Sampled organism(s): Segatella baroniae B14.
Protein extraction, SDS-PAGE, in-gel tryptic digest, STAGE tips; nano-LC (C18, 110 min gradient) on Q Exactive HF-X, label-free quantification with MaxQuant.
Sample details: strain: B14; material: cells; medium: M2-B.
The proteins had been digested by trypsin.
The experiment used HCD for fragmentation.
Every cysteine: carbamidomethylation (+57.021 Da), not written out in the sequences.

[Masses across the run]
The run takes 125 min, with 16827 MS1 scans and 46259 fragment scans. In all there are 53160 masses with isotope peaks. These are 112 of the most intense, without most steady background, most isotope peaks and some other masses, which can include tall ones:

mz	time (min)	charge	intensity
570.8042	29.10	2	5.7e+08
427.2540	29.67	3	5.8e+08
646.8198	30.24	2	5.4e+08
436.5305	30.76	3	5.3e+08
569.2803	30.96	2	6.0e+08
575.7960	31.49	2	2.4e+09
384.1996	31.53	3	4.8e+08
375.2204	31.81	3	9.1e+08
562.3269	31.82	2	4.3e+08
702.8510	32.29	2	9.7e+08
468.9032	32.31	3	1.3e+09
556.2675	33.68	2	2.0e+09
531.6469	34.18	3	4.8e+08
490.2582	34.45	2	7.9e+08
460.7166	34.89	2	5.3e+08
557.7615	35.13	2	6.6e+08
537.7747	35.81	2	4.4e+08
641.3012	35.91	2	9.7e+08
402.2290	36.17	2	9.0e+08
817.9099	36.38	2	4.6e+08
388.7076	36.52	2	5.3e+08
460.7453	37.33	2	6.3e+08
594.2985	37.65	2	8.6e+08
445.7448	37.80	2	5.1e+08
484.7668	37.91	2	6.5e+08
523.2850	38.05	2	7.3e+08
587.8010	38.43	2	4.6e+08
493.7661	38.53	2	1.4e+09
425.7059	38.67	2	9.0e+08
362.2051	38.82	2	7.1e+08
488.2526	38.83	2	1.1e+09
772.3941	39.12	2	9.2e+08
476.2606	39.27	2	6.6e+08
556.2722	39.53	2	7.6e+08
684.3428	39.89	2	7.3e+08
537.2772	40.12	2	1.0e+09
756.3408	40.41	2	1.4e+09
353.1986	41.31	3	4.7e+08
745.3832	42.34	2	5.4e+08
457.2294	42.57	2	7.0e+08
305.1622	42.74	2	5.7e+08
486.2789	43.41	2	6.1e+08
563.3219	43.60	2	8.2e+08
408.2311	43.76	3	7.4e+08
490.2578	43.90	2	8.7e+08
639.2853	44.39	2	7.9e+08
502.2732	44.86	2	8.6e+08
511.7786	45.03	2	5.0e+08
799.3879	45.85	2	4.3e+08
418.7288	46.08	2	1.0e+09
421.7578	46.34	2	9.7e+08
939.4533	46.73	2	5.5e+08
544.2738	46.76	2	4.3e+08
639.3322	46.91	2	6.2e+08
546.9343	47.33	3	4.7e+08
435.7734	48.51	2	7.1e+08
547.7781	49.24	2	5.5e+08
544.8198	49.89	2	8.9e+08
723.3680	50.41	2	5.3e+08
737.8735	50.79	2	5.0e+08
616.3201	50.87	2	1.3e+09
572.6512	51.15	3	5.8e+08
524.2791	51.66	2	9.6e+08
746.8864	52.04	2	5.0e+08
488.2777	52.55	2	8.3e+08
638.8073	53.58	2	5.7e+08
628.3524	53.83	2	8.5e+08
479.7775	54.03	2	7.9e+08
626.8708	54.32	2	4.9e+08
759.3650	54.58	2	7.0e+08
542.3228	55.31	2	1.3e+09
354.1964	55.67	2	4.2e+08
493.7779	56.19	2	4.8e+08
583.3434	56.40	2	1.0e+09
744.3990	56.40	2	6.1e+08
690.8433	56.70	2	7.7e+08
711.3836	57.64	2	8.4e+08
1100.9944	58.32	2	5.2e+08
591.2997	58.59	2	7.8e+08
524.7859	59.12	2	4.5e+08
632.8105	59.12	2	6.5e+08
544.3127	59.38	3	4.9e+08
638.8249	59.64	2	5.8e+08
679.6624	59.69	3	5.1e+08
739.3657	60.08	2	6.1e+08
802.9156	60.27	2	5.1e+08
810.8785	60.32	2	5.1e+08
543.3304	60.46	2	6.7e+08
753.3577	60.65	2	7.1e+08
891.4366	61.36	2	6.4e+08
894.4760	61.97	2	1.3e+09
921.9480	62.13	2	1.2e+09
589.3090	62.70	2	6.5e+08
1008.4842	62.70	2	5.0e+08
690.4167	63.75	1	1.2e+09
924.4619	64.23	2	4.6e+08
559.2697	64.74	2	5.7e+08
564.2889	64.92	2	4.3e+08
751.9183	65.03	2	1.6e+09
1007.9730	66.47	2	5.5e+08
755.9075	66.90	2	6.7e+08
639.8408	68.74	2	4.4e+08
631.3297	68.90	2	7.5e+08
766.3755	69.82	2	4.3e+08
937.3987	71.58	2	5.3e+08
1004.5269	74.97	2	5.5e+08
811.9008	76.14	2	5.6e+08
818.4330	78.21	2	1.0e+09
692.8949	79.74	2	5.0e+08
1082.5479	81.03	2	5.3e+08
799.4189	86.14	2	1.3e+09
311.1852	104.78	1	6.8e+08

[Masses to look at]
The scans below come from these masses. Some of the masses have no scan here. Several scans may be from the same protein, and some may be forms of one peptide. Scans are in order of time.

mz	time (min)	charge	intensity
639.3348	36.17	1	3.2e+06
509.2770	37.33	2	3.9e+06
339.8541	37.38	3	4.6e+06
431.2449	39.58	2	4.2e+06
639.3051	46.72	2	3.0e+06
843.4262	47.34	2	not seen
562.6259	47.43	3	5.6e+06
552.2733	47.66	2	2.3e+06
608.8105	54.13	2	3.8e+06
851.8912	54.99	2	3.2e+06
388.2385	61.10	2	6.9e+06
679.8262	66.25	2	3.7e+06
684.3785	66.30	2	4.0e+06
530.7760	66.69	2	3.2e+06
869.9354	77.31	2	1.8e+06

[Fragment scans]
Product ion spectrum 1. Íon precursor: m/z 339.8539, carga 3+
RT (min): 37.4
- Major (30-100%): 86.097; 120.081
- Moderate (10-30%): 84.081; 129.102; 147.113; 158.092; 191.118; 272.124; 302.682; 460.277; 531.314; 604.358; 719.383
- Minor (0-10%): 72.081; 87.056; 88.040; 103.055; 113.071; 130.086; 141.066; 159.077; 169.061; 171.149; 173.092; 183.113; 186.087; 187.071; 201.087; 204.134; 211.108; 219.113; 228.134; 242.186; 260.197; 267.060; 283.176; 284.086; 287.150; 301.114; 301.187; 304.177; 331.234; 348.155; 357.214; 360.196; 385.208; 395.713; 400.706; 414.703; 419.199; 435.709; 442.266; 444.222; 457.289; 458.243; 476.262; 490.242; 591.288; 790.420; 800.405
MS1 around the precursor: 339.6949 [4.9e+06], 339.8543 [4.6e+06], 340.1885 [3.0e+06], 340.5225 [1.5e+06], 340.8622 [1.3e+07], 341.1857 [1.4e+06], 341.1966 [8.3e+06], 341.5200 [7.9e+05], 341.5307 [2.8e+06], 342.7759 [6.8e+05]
What it could be:
  INADFRPGK - 99%
Matched peaks: y1 at 147.113 | y2 at 204.134 | y3 at 301.187 | y4 at 457.289 | y5 at 604.358 | y5²⁺ at 302.682 | y6 at 719.383 | y6²⁺ at 360.196 | y7 at 790.420 | y7²⁺ at 395.713 | b2 at 228.134 | y1-H2O at 129.102 | y1-NH3 at 130.086 | y3-H2O at 283.176 | y8-NH3²⁺ at 444.222 | b2-NH3 at 211.108 | int(NA-CO) at 158.092 | int(AD-CO) at 159.077 | int(NA) at 186.087 | int(AD) at 187.071 | int(NAD) at 301.114 | int(FR) at 304.177 | int(ADFR) at 490.242 | Imm-K-NH3 at 84.081 | Imm-L/I at 86.097 | Imm-N at 87.056 | Imm-D at 88.040 | Imm-F at 120.081

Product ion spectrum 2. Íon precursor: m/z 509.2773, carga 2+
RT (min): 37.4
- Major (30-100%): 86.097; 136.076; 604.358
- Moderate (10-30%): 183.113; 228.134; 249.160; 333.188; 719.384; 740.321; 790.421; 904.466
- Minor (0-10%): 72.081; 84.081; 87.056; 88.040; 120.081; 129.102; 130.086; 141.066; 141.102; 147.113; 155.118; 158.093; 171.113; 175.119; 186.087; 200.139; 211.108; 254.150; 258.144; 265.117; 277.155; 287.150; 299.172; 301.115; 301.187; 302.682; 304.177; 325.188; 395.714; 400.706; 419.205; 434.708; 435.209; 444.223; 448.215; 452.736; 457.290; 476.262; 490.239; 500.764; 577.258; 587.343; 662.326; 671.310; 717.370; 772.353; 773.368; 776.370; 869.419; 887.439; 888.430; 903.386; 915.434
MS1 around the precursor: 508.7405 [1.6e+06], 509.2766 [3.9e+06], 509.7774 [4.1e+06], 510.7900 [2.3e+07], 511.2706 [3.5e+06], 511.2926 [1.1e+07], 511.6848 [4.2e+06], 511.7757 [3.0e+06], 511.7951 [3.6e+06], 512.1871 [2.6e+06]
The same neutral mass as scan 1, at another charge and at about the same time. Recurring here: scan 1's y1, y3, y4, y5, y5²⁺, y6, y7 and y7²⁺.
What it could be:
  INADFRPGK - 99%
Matched peaks: y1 at 147.113 | y3 at 301.187 | y4 at 457.290 | y5 at 604.358 | y5²⁺ at 302.682 | y6 at 719.384 | y7 at 790.421 | y7²⁺ at 395.714 | y8 at 904.466 | y8²⁺ at 452.736 | b2 at 228.134 | b3 at 299.172 | b6 at 717.370 | y1-H2O at 129.102 | y1-NH3 at 130.086 | y8-NH3 at 887.439 | y8-NH3²⁺ at 444.223 | b2-NH3 at 211.108 | a2 at 200.139 | prec-NH3²⁺ at 500.764 | int(NA-CO) at 158.093 | int(NA) at 186.087 | int(NAD) at 301.115 | int(FR) at 304.177 | int(DFR) at 419.205 | int(ADFR) at 490.239 | Imm-K-NH3 at 84.081 | Imm-L/I at 86.097 | Imm-N at 87.056 | Imm-D at 88.040 | Imm-F at 120.081

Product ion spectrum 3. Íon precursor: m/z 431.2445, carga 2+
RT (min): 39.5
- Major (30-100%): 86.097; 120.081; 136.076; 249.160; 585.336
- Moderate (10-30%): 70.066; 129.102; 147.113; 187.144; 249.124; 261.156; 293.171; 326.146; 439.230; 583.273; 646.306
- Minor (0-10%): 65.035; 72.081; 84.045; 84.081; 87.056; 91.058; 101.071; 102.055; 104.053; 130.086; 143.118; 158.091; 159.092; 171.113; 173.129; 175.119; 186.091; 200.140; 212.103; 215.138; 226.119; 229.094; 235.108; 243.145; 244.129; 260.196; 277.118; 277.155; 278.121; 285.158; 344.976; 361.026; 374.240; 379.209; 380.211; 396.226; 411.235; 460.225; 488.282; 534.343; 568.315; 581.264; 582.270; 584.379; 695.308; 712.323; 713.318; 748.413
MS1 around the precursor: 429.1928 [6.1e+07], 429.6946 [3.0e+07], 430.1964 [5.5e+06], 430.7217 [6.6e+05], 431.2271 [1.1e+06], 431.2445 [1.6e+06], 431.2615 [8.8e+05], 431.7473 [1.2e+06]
What it could be:
  YLPNNIK - 99%
Matched peaks: y1 at 147.113 | y2 at 260.196 | y3 at 374.240 | y4 at 488.282 | y5 at 585.336 | y5²⁺ at 293.171 | b2 at 277.155 | y1-H2O at 129.102 | y1-NH3 at 130.086 | y5-NH3 at 568.315 | a2 at 249.160 | int(PN) at 212.103 | int(NN) at 229.094 | int(PNN) at 326.146 | int(LPNN) at 439.230 | Imm-P at 70.066 | Imm-K-NH3 at 84.081 | Imm-L/I at 86.097 | Imm-N at 87.056 | Imm-Y at 136.076

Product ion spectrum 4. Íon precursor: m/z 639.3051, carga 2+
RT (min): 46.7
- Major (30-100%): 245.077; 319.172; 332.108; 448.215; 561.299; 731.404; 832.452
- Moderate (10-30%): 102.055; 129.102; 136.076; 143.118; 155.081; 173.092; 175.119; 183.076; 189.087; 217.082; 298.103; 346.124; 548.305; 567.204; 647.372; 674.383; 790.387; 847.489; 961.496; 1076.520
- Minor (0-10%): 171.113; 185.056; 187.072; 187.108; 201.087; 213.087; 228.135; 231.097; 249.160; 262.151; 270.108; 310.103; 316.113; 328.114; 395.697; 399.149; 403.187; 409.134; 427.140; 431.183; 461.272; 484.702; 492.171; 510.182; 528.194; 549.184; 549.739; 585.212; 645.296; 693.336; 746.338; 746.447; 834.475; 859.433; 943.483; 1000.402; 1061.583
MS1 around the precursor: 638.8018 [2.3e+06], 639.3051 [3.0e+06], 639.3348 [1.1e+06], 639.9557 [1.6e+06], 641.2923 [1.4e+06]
What it could be:
  EADETGLLEGSR picked at isotope +1 - 99%
Matched peaks: y1 at 175.119 | y2 at 262.151 | y3 at 319.172 | y4 at 448.215 | y5 at 561.299 | y6 at 674.383 | y7 at 731.404 | y8 at 832.452 | y9 at 961.496 | y10 at 1076.520 | b2 at 201.087 | b3 at 316.113 | y9-H2O at 943.483 | b2-H2O at 183.076 | b3-H2O at 298.103 | b5-H2O at 528.194 | b6-H2O at 585.212 | a1 at 102.055 | a2 at 173.092 | int(GL-CO) at 143.118 | int(GL) at 171.113 | int(AD) at 187.072 | int(ET-H2O) at 213.087 | int(DE-CO) at 217.082 | int(ET) at 231.097 | int(DE) at 245.077 | int(DET-H2O) at 328.114 | int(DET) at 346.124

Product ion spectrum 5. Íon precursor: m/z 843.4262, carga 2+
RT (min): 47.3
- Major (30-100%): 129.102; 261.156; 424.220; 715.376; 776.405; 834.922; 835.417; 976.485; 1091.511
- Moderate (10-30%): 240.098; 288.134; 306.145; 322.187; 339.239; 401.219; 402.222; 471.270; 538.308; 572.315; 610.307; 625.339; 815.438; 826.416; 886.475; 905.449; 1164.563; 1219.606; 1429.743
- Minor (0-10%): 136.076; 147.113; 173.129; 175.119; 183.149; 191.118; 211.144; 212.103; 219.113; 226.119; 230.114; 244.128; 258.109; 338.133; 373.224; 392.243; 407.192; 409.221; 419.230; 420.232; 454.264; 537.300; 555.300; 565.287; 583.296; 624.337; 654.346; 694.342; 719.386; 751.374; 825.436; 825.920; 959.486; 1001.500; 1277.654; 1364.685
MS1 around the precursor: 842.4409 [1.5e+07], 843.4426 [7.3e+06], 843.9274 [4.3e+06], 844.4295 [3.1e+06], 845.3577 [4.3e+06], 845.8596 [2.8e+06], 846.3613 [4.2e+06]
What it could be:
  IAHSIYDAPNTISQR - 90%
Matched peaks: y1 at 175.119 | y7 at 815.438 | y8 at 886.475 | y9 at 1001.500 | y10 at 1164.563 | y11 at 1277.654 | y12 at 1364.685 | y13²⁺ at 751.374 | b3 at 322.187 | b4 at 409.221 | prec-NH3²⁺ at 834.922 | Imm-Y at 136.076 | prec-NH3²⁺ iso1 at 835.417

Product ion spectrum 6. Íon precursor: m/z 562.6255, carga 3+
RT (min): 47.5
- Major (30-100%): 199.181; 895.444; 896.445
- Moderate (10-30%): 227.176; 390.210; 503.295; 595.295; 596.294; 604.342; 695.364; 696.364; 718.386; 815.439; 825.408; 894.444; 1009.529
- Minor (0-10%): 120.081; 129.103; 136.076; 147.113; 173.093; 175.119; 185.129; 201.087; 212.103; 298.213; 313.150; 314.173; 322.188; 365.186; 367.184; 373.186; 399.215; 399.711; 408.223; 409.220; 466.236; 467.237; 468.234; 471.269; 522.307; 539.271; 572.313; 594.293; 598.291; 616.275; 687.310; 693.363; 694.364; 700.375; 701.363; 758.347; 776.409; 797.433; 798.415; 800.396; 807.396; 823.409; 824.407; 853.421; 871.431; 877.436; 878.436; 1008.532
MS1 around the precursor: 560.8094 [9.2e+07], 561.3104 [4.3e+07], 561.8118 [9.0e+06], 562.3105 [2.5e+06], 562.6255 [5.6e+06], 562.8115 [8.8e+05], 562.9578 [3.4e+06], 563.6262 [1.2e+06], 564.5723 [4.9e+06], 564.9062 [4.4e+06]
The same neutral mass as scan 5, in a different charge state and at about the same time. Shared peaks include that scan's b3, b4, y1 and y7.
What it could be:
  IAHSIYDAPNTISQR - 99%
Matched peaks: y1 at 175.119 | y3 at 390.210 | y4 at 503.295 | y5 at 604.342 | y6 at 718.386 | y7 at 815.439 | y7²⁺ at 408.223 | b2 at 185.129 | b3 at 322.188 | b4 at 409.220 | b5 at 522.307 | b7 at 800.396 | b8 at 871.431 | y3-NH3 at 373.186 | y6-H2O at 700.375 | y6-NH3 at 701.363 | y7-H2O at 797.433 | y7-NH3 at 798.415 | y7-H2O²⁺ at 399.215 | y7-NH3²⁺ at 399.711 | b8-H2O at 853.421 | int(PNT) at 313.150 | Imm-Y at 136.076

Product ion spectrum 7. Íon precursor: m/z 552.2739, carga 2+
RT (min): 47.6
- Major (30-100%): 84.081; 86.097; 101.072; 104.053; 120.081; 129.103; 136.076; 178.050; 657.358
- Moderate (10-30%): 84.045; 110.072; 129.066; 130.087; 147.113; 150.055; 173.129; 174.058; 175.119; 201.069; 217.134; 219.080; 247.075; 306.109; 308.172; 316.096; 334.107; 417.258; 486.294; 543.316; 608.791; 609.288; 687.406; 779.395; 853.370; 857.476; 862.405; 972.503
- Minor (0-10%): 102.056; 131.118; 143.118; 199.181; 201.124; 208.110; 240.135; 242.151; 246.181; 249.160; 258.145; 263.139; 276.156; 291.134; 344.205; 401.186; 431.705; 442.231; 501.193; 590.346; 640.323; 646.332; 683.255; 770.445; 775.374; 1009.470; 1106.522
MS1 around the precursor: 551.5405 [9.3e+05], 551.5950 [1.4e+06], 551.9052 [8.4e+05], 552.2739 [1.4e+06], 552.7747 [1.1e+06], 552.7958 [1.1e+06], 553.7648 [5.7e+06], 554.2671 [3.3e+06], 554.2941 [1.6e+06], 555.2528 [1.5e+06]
What it could be:
  MDSLNGPLEK - 99%
Matched peaks: y1 at 147.113 | y2 at 276.156 | y4 at 486.294 | y5 at 543.316 | y6 at 657.358 | y7 at 770.445 | y8 at 857.476 | y9 at 972.503 | b2 at 247.075 | b3 at 334.107 | y1-H2O at 129.103 | y1-NH3 at 130.087 | y2-H2O at 258.145 | b3-H2O at 316.096 | a2 at 219.080 | a3 at 306.109 | Imm-E-H2O at 84.045 | Imm-K-NH3 at 84.081 | Imm-L/I at 86.097 | Imm-E at 102.056 | Imm-M at 104.053

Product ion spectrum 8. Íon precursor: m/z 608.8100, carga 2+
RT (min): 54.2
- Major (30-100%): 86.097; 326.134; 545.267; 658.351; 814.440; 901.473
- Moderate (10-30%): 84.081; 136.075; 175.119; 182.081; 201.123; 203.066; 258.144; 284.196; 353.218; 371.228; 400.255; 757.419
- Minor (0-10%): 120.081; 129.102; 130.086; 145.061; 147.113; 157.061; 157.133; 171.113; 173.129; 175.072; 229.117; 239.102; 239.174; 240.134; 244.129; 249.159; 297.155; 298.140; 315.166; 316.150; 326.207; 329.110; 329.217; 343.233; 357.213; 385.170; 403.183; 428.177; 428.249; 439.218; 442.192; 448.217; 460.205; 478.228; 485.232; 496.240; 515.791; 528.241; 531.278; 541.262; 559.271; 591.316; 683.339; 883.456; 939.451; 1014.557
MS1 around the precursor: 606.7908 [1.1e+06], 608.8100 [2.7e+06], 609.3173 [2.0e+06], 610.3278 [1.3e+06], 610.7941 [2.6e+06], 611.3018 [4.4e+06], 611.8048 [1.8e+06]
What it could be:
  SDLSGVIPGTDR - 99%
Matched peaks: y1 at 175.119 | y4 at 448.217 | y5 at 545.267 | y6 at 658.351 | y7 at 757.419 | y8 at 814.440 | y9 at 901.473 | y10 at 1014.557 | b2 at 203.066 | b3 at 316.150 | b4 at 403.183 | b5 at 460.205 | b6 at 559.271 | y5-NH3 at 528.241 | y9-H2O at 883.456 | b3-H2O at 298.140 | b4-H2O at 385.170 | b5-H2O at 442.192 | b6-H2O at 541.262 | a2 at 175.072 | a6 at 531.278 | int(SG) at 145.061 | int(LS-CO) at 173.129 | int(LS) at 201.123 | int(DL) at 229.117 | int(LSG-H2O) at 240.134 | int(SGV) at 244.129 | int(LSG) at 258.144 | int(LSGV) at 357.213 | Imm-L/I at 86.097

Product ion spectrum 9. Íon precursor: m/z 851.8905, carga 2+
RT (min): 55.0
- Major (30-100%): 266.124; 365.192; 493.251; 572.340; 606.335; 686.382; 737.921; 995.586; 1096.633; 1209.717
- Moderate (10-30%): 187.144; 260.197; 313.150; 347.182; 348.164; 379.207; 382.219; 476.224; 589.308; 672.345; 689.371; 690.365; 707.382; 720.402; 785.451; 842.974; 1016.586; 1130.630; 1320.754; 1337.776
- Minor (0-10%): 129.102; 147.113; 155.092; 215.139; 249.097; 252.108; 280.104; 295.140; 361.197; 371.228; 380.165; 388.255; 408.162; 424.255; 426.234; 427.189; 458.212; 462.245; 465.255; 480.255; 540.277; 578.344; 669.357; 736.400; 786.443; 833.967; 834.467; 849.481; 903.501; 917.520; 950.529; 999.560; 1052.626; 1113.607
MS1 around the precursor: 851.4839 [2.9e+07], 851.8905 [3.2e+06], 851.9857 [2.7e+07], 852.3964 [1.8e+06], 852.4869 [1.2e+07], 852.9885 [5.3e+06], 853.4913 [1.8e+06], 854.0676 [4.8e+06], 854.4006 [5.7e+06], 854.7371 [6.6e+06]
What it could be: no reliable match
Several fragments fit a peptide of similar m/z: LNHQITPLVNPSQIK (2+), giving y1 at 147.113 | y2 at 260.197 | b3 at 365.192 | y3 at 388.255 | b4 at 493.251 | y5 at 572.340 | b5 at 606.335 | y6 at 686.382 | b6 at 707.382 | y7 at 785.451 | b8 at 917.520 | y9 at 995.586 | b9 at 1016.586 | y10 at 1096.633 | b10 at 1130.630 | y11 at 1209.717 | y12 at 1337.776

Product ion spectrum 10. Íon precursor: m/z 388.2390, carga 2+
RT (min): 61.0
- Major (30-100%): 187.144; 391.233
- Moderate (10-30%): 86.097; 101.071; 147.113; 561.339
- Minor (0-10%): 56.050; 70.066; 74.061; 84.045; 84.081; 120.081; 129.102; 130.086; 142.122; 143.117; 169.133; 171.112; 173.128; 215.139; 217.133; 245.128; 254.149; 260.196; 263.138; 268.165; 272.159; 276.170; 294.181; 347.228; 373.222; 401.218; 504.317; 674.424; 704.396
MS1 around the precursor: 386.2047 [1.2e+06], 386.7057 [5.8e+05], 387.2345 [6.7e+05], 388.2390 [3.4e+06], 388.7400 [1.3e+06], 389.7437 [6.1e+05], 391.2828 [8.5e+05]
What it could be:
  TIGLPFK - 99%
Matched peaks: y1 at 147.113 | y2 at 294.181 | y3 at 391.233 | y4 at 504.317 | y5 at 561.339 | y6 at 674.424 | b2 at 215.139 | b3 at 272.159 | y1-H2O at 129.102 | y1-NH3 at 130.086 | y2-H2O at 276.170 | y3-H2O at 373.222 | b3-H2O at 254.149 | a1 at 74.061 | a2 at 187.144 | int(IG-CO) at 143.117 | int(IG) at 171.112 | int(PF-CO) at 217.133 | int(PF) at 245.128 | int(GLP) at 268.165 | Imm-P at 70.066 | Imm-K-NH3 at 84.081 | Imm-L/I at 86.097 | Imm-F at 120.081

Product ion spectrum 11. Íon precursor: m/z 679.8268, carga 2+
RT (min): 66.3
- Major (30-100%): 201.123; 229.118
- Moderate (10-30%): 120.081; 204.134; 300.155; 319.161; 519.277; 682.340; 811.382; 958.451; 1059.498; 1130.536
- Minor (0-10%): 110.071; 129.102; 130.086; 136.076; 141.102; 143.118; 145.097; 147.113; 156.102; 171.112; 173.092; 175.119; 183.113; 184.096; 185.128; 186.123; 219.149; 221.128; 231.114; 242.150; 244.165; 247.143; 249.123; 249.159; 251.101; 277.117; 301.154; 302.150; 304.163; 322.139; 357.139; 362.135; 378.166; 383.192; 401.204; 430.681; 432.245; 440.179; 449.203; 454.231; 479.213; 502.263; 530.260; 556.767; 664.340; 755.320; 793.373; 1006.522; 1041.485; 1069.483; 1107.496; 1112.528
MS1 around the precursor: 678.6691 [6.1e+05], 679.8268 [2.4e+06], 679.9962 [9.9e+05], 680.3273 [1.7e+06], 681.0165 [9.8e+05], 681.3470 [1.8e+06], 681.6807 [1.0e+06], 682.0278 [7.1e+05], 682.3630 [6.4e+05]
What it could be:
  DIATFEYSLDGK - 99%
Matched peaks: y1 at 147.113 | y2 at 204.134 | y3 at 319.161 | y4 at 432.245 | y5 at 519.277 | y6 at 682.340 | y7 at 811.382 | y8 at 958.451 | y9 at 1059.498 | y10 at 1130.536 | b2 at 229.118 | b3 at 300.155 | b4 at 401.204 | y1-H2O at 129.102 | y1-NH3 at 130.086 | y2-H2O at 186.123 | y3-H2O at 301.154 | y7-H2O at 793.373 | y9-H2O at 1041.485 | y10-H2O at 1112.528 | y10-H2O²⁺ at 556.767 | b4-H2O at 383.192 | a2 at 201.123 | int(AT-CO) at 145.097 | int(AT) at 173.092 | int(IA) at 185.128 | int(TF-CO) at 221.128 | int(TF-H2O) at 231.114 | int(TF) at 249.123 | int(YS) at 251.101 | int(FE) at 277.117 | int(TFE) at 378.166 | int(FEY) at 440.179 | int(ATFE) at 449.203 | int(YSLD) at 479.213 | Imm-F at 120.081 | Imm-Y at 136.076

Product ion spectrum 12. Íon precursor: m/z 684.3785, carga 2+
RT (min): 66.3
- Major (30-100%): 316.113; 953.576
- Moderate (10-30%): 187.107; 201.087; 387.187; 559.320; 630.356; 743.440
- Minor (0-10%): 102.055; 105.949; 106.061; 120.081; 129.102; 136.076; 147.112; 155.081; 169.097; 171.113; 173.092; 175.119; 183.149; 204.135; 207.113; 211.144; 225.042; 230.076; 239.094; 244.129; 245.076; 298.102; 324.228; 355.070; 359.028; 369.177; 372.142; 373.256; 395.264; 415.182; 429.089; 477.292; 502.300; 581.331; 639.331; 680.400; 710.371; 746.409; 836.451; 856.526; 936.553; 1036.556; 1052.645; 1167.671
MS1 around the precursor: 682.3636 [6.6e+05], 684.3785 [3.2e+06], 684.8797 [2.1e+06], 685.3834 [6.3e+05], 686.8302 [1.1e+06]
What it could be:
  AEDVPLLAGEVVR - 99%
Matched peaks: y1 at 175.119 | y3 at 373.256 | y4 at 502.300 | y5 at 559.320 | y6 at 630.356 | y7 at 743.440 | y8 at 856.526 | y9 at 953.576 | y9²⁺ at 477.292 | y10 at 1052.645 | y11 at 1167.671 | b2 at 201.087 | b3 at 316.113 | b4 at 415.182 | y9-NH3 at 936.553 | b3-H2O at 298.102 | a2 at 173.092 | a4 at 387.187 | int(PL-CO) at 183.149 | int(PL) at 211.144 | int(ED) at 245.076 | int(PLL) at 324.228 | int(PLLA) at 395.264 | int(PLLAGE) at 581.331 | Imm-E at 102.055

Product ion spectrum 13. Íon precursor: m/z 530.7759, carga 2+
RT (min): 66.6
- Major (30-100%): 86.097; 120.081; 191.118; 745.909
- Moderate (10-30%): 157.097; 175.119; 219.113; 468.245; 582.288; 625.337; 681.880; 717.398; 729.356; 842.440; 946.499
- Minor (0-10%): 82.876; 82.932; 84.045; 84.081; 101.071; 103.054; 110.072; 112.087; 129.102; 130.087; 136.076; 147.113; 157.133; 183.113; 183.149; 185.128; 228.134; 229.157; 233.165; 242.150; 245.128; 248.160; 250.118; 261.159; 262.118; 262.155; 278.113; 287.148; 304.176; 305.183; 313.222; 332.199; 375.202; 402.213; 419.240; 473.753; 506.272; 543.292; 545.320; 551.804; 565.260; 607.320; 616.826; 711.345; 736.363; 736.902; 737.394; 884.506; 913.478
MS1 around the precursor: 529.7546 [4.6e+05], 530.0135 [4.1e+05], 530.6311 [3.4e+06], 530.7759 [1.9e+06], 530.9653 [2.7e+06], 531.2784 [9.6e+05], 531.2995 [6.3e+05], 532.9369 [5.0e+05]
What it could be:
  FALFNYGTK - 99%
Matched peaks: y1 at 147.113 | y2 at 248.160 | y3 at 305.183 | y4 at 468.245 | y5 at 582.288 | y6 at 729.356 | y7 at 842.440 | y8 at 913.478 | b2 at 219.113 | b3 at 332.199 | y1-H2O at 129.102 | y1-NH3 at 130.087 | y5-NH3 at 565.260 | y6-H2O at 711.345 | a2 at 191.118 | int(AL-CO) at 157.133 | int(AL) at 185.128 | int(LF-CO) at 233.165 | int(NY-CO) at 250.118 | int(LF) at 261.159 | int(FN) at 262.118 | int(NY) at 278.113 | int(LFN) at 375.202 | Imm-K-NH3 at 84.081 | Imm-L/I at 86.097 | Imm-F at 120.081 | Imm-Y at 136.076
Probable co-eluting peptide: VGAIFRPIETSPFR (3+), giving b2 at 157.097 | y1 at 175.119 | b3 at 228.134 | y3 at 419.240 | y4 at 506.272 | y5 at 607.320 | y6 at 736.363 | y8 at 946.499

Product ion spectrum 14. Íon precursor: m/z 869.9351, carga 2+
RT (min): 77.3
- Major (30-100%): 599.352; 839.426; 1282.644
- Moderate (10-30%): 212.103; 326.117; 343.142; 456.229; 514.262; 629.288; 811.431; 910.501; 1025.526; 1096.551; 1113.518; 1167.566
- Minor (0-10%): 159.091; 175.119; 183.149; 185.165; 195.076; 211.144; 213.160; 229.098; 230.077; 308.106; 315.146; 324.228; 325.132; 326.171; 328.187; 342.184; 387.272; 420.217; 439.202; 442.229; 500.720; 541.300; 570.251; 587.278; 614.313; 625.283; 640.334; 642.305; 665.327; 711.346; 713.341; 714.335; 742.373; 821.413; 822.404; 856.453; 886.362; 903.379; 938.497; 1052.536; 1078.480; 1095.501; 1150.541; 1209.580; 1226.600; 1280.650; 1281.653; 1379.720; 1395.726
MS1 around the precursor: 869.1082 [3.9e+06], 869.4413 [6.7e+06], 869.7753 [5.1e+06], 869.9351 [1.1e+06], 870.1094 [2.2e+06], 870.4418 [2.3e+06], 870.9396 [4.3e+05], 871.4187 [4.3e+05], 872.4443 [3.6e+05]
What it could be:
  NPMLWADVPDPDVIR picked at isotope +1 - 99%
Matched peaks: y1 at 175.119 | y3 at 387.272 | y5 at 599.352 | y7 at 811.431 | y8 at 910.501 | y9 at 1025.526 | y11 at 1282.644 | y12 at 1395.726 | b2 at 212.103 | b3 at 343.142 | b4 at 456.229 | b5 at 642.305 | b6 at 713.341 | b2-NH3 at 195.076 | b3-H2O at 325.132 | b3-NH3 at 326.117 | b4-NH3 at 439.202 | b5-NH3 at 625.283 | a3 at 315.146 | a5 at 614.313 | int(VI-CO) at 185.165 | int(VI) at 213.160 | int(DVI) at 328.187 | int(PML) at 342.184 | Imm-W at 159.091

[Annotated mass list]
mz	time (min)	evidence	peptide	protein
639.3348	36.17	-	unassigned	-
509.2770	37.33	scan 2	INADFRPGK	CHU large protein candidate polyfunctional acetylxylan esterase/B-xylosidase/a-L-arabinofuranosidase, CBM9 module, Glycoside Hydrolase Family 43 protein and Carbohydrate Esterase Family 6 protein (D7SFG9)
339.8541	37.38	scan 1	INADFRPGK	CHU large protein candidate polyfunctional acetylxylan esterase/B-xylosidase/a-L-arabinofuranosidase, CBM9 module, Glycoside Hydrolase Family 43 protein and Carbohydrate Esterase Family 6 protein (D7SFG9)
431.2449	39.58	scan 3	YLPNNIK	CHU large protein candidate polyfunctional acetylxylan esterase/B-xylosidase/a-L-arabinofuranosidase, CBM9 module, Glycoside Hydrolase Family 43 protein and Carbohydrate Esterase Family 6 protein (D7SFG9)
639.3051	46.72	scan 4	EADETGLLEGSR picked at isotope +1	CHU large protein candidate polyfunctional acetylxylan esterase/B-xylosidase/a-L-arabinofuranosidase, CBM9 module, Glycoside Hydrolase Family 43 protein and Carbohydrate Esterase Family 6 protein (D7SFG9)
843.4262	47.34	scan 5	IAHSIYDAPNTISQR	CHU large protein candidate polyfunctional acetylxylan esterase/B-xylosidase/a-L-arabinofuranosidase, CBM9 module, Glycoside Hydrolase Family 43 protein and Carbohydrate Esterase Family 6 protein (D7SFG9)
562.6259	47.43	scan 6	IAHSIYDAPNTISQR	CHU large protein candidate polyfunctional acetylxylan esterase/B-xylosidase/a-L-arabinofuranosidase, CBM9 module, Glycoside Hydrolase Family 43 protein and Carbohydrate Esterase Family 6 protein (D7SFG9)
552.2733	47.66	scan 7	MDSLNGPLEK	CHU large protein candidate polyfunctional acetylxylan esterase/B-xylosidase/a-L-arabinofuranosidase, CBM9 module, Glycoside Hydrolase Family 43 protein and Carbohydrate Esterase Family 6 protein (D7SFG9)
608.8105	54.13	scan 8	SDLSGVIPGTDR	CHU large protein candidate polyfunctional acetylxylan esterase/B-xylosidase/a-L-arabinofuranosidase, CBM9 module, Glycoside Hydrolase Family 43 protein and Carbohydrate Esterase Family 6 protein (D7SFG9)
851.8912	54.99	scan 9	unassigned	-
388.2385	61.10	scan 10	TIGLPFK	CHU large protein candidate polyfunctional acetylxylan esterase/B-xylosidase/a-L-arabinofuranosidase, CBM9 module, Glycoside Hydrolase Family 43 protein and Carbohydrate Esterase Family 6 protein (D7SFG9)
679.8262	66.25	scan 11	DIATFEYSLDGK	CHU large protein candidate polyfunctional acetylxylan esterase/B-xylosidase/a-L-arabinofuranosidase, CBM9 module, Glycoside Hydrolase Family 43 protein and Carbohydrate Esterase Family 6 protein (D7SFG9)
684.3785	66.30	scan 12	AEDVPLLAGEVVR	CHU large protein candidate polyfunctional acetylxylan esterase/B-xylosidase/a-L-arabinofuranosidase, CBM9 module, Glycoside Hydrolase Family 43 protein and Carbohydrate Esterase Family 6 protein (D7SFG9)
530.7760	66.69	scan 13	FALFNYGTK	CHU large protein candidate polyfunctional acetylxylan esterase/B-xylosidase/a-L-arabinofuranosidase, CBM9 module, Glycoside Hydrolase Family 43 protein and Carbohydrate Esterase Family 6 protein (D7SFG9)
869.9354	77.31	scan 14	NPMLWADVPDPDVIR picked at isotope +1	CHU large protein candidate polyfunctional acetylxylan esterase/B-xylosidase/a-L-arabinofuranosidase, CBM9 module, Glycoside Hydrolase Family 43 protein and Carbohydrate Esterase Family 6 protein (D7SFG9)

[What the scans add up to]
- Scans 1, 2, 3, 4, 5, 6, 7, 8, 10, 11, 12, 13 and 14: 11 peptides of CHU large protein candidate polyfunctional acetylxylan esterase/B-xylosidase/a-L-arabinofuranosidase, CBM9 module, Glycoside Hydrolase Family 43 protein and Carbohydrate Esterase Family 6 protein (PBR_0392, D7SFG9, Segatella baroniae). These scans cover residues 104-110, 206-218, 287-301, 432-443, 449-460, 488-497, 616-630, 714-734, 738-744 and 758-766 of its 785 residues.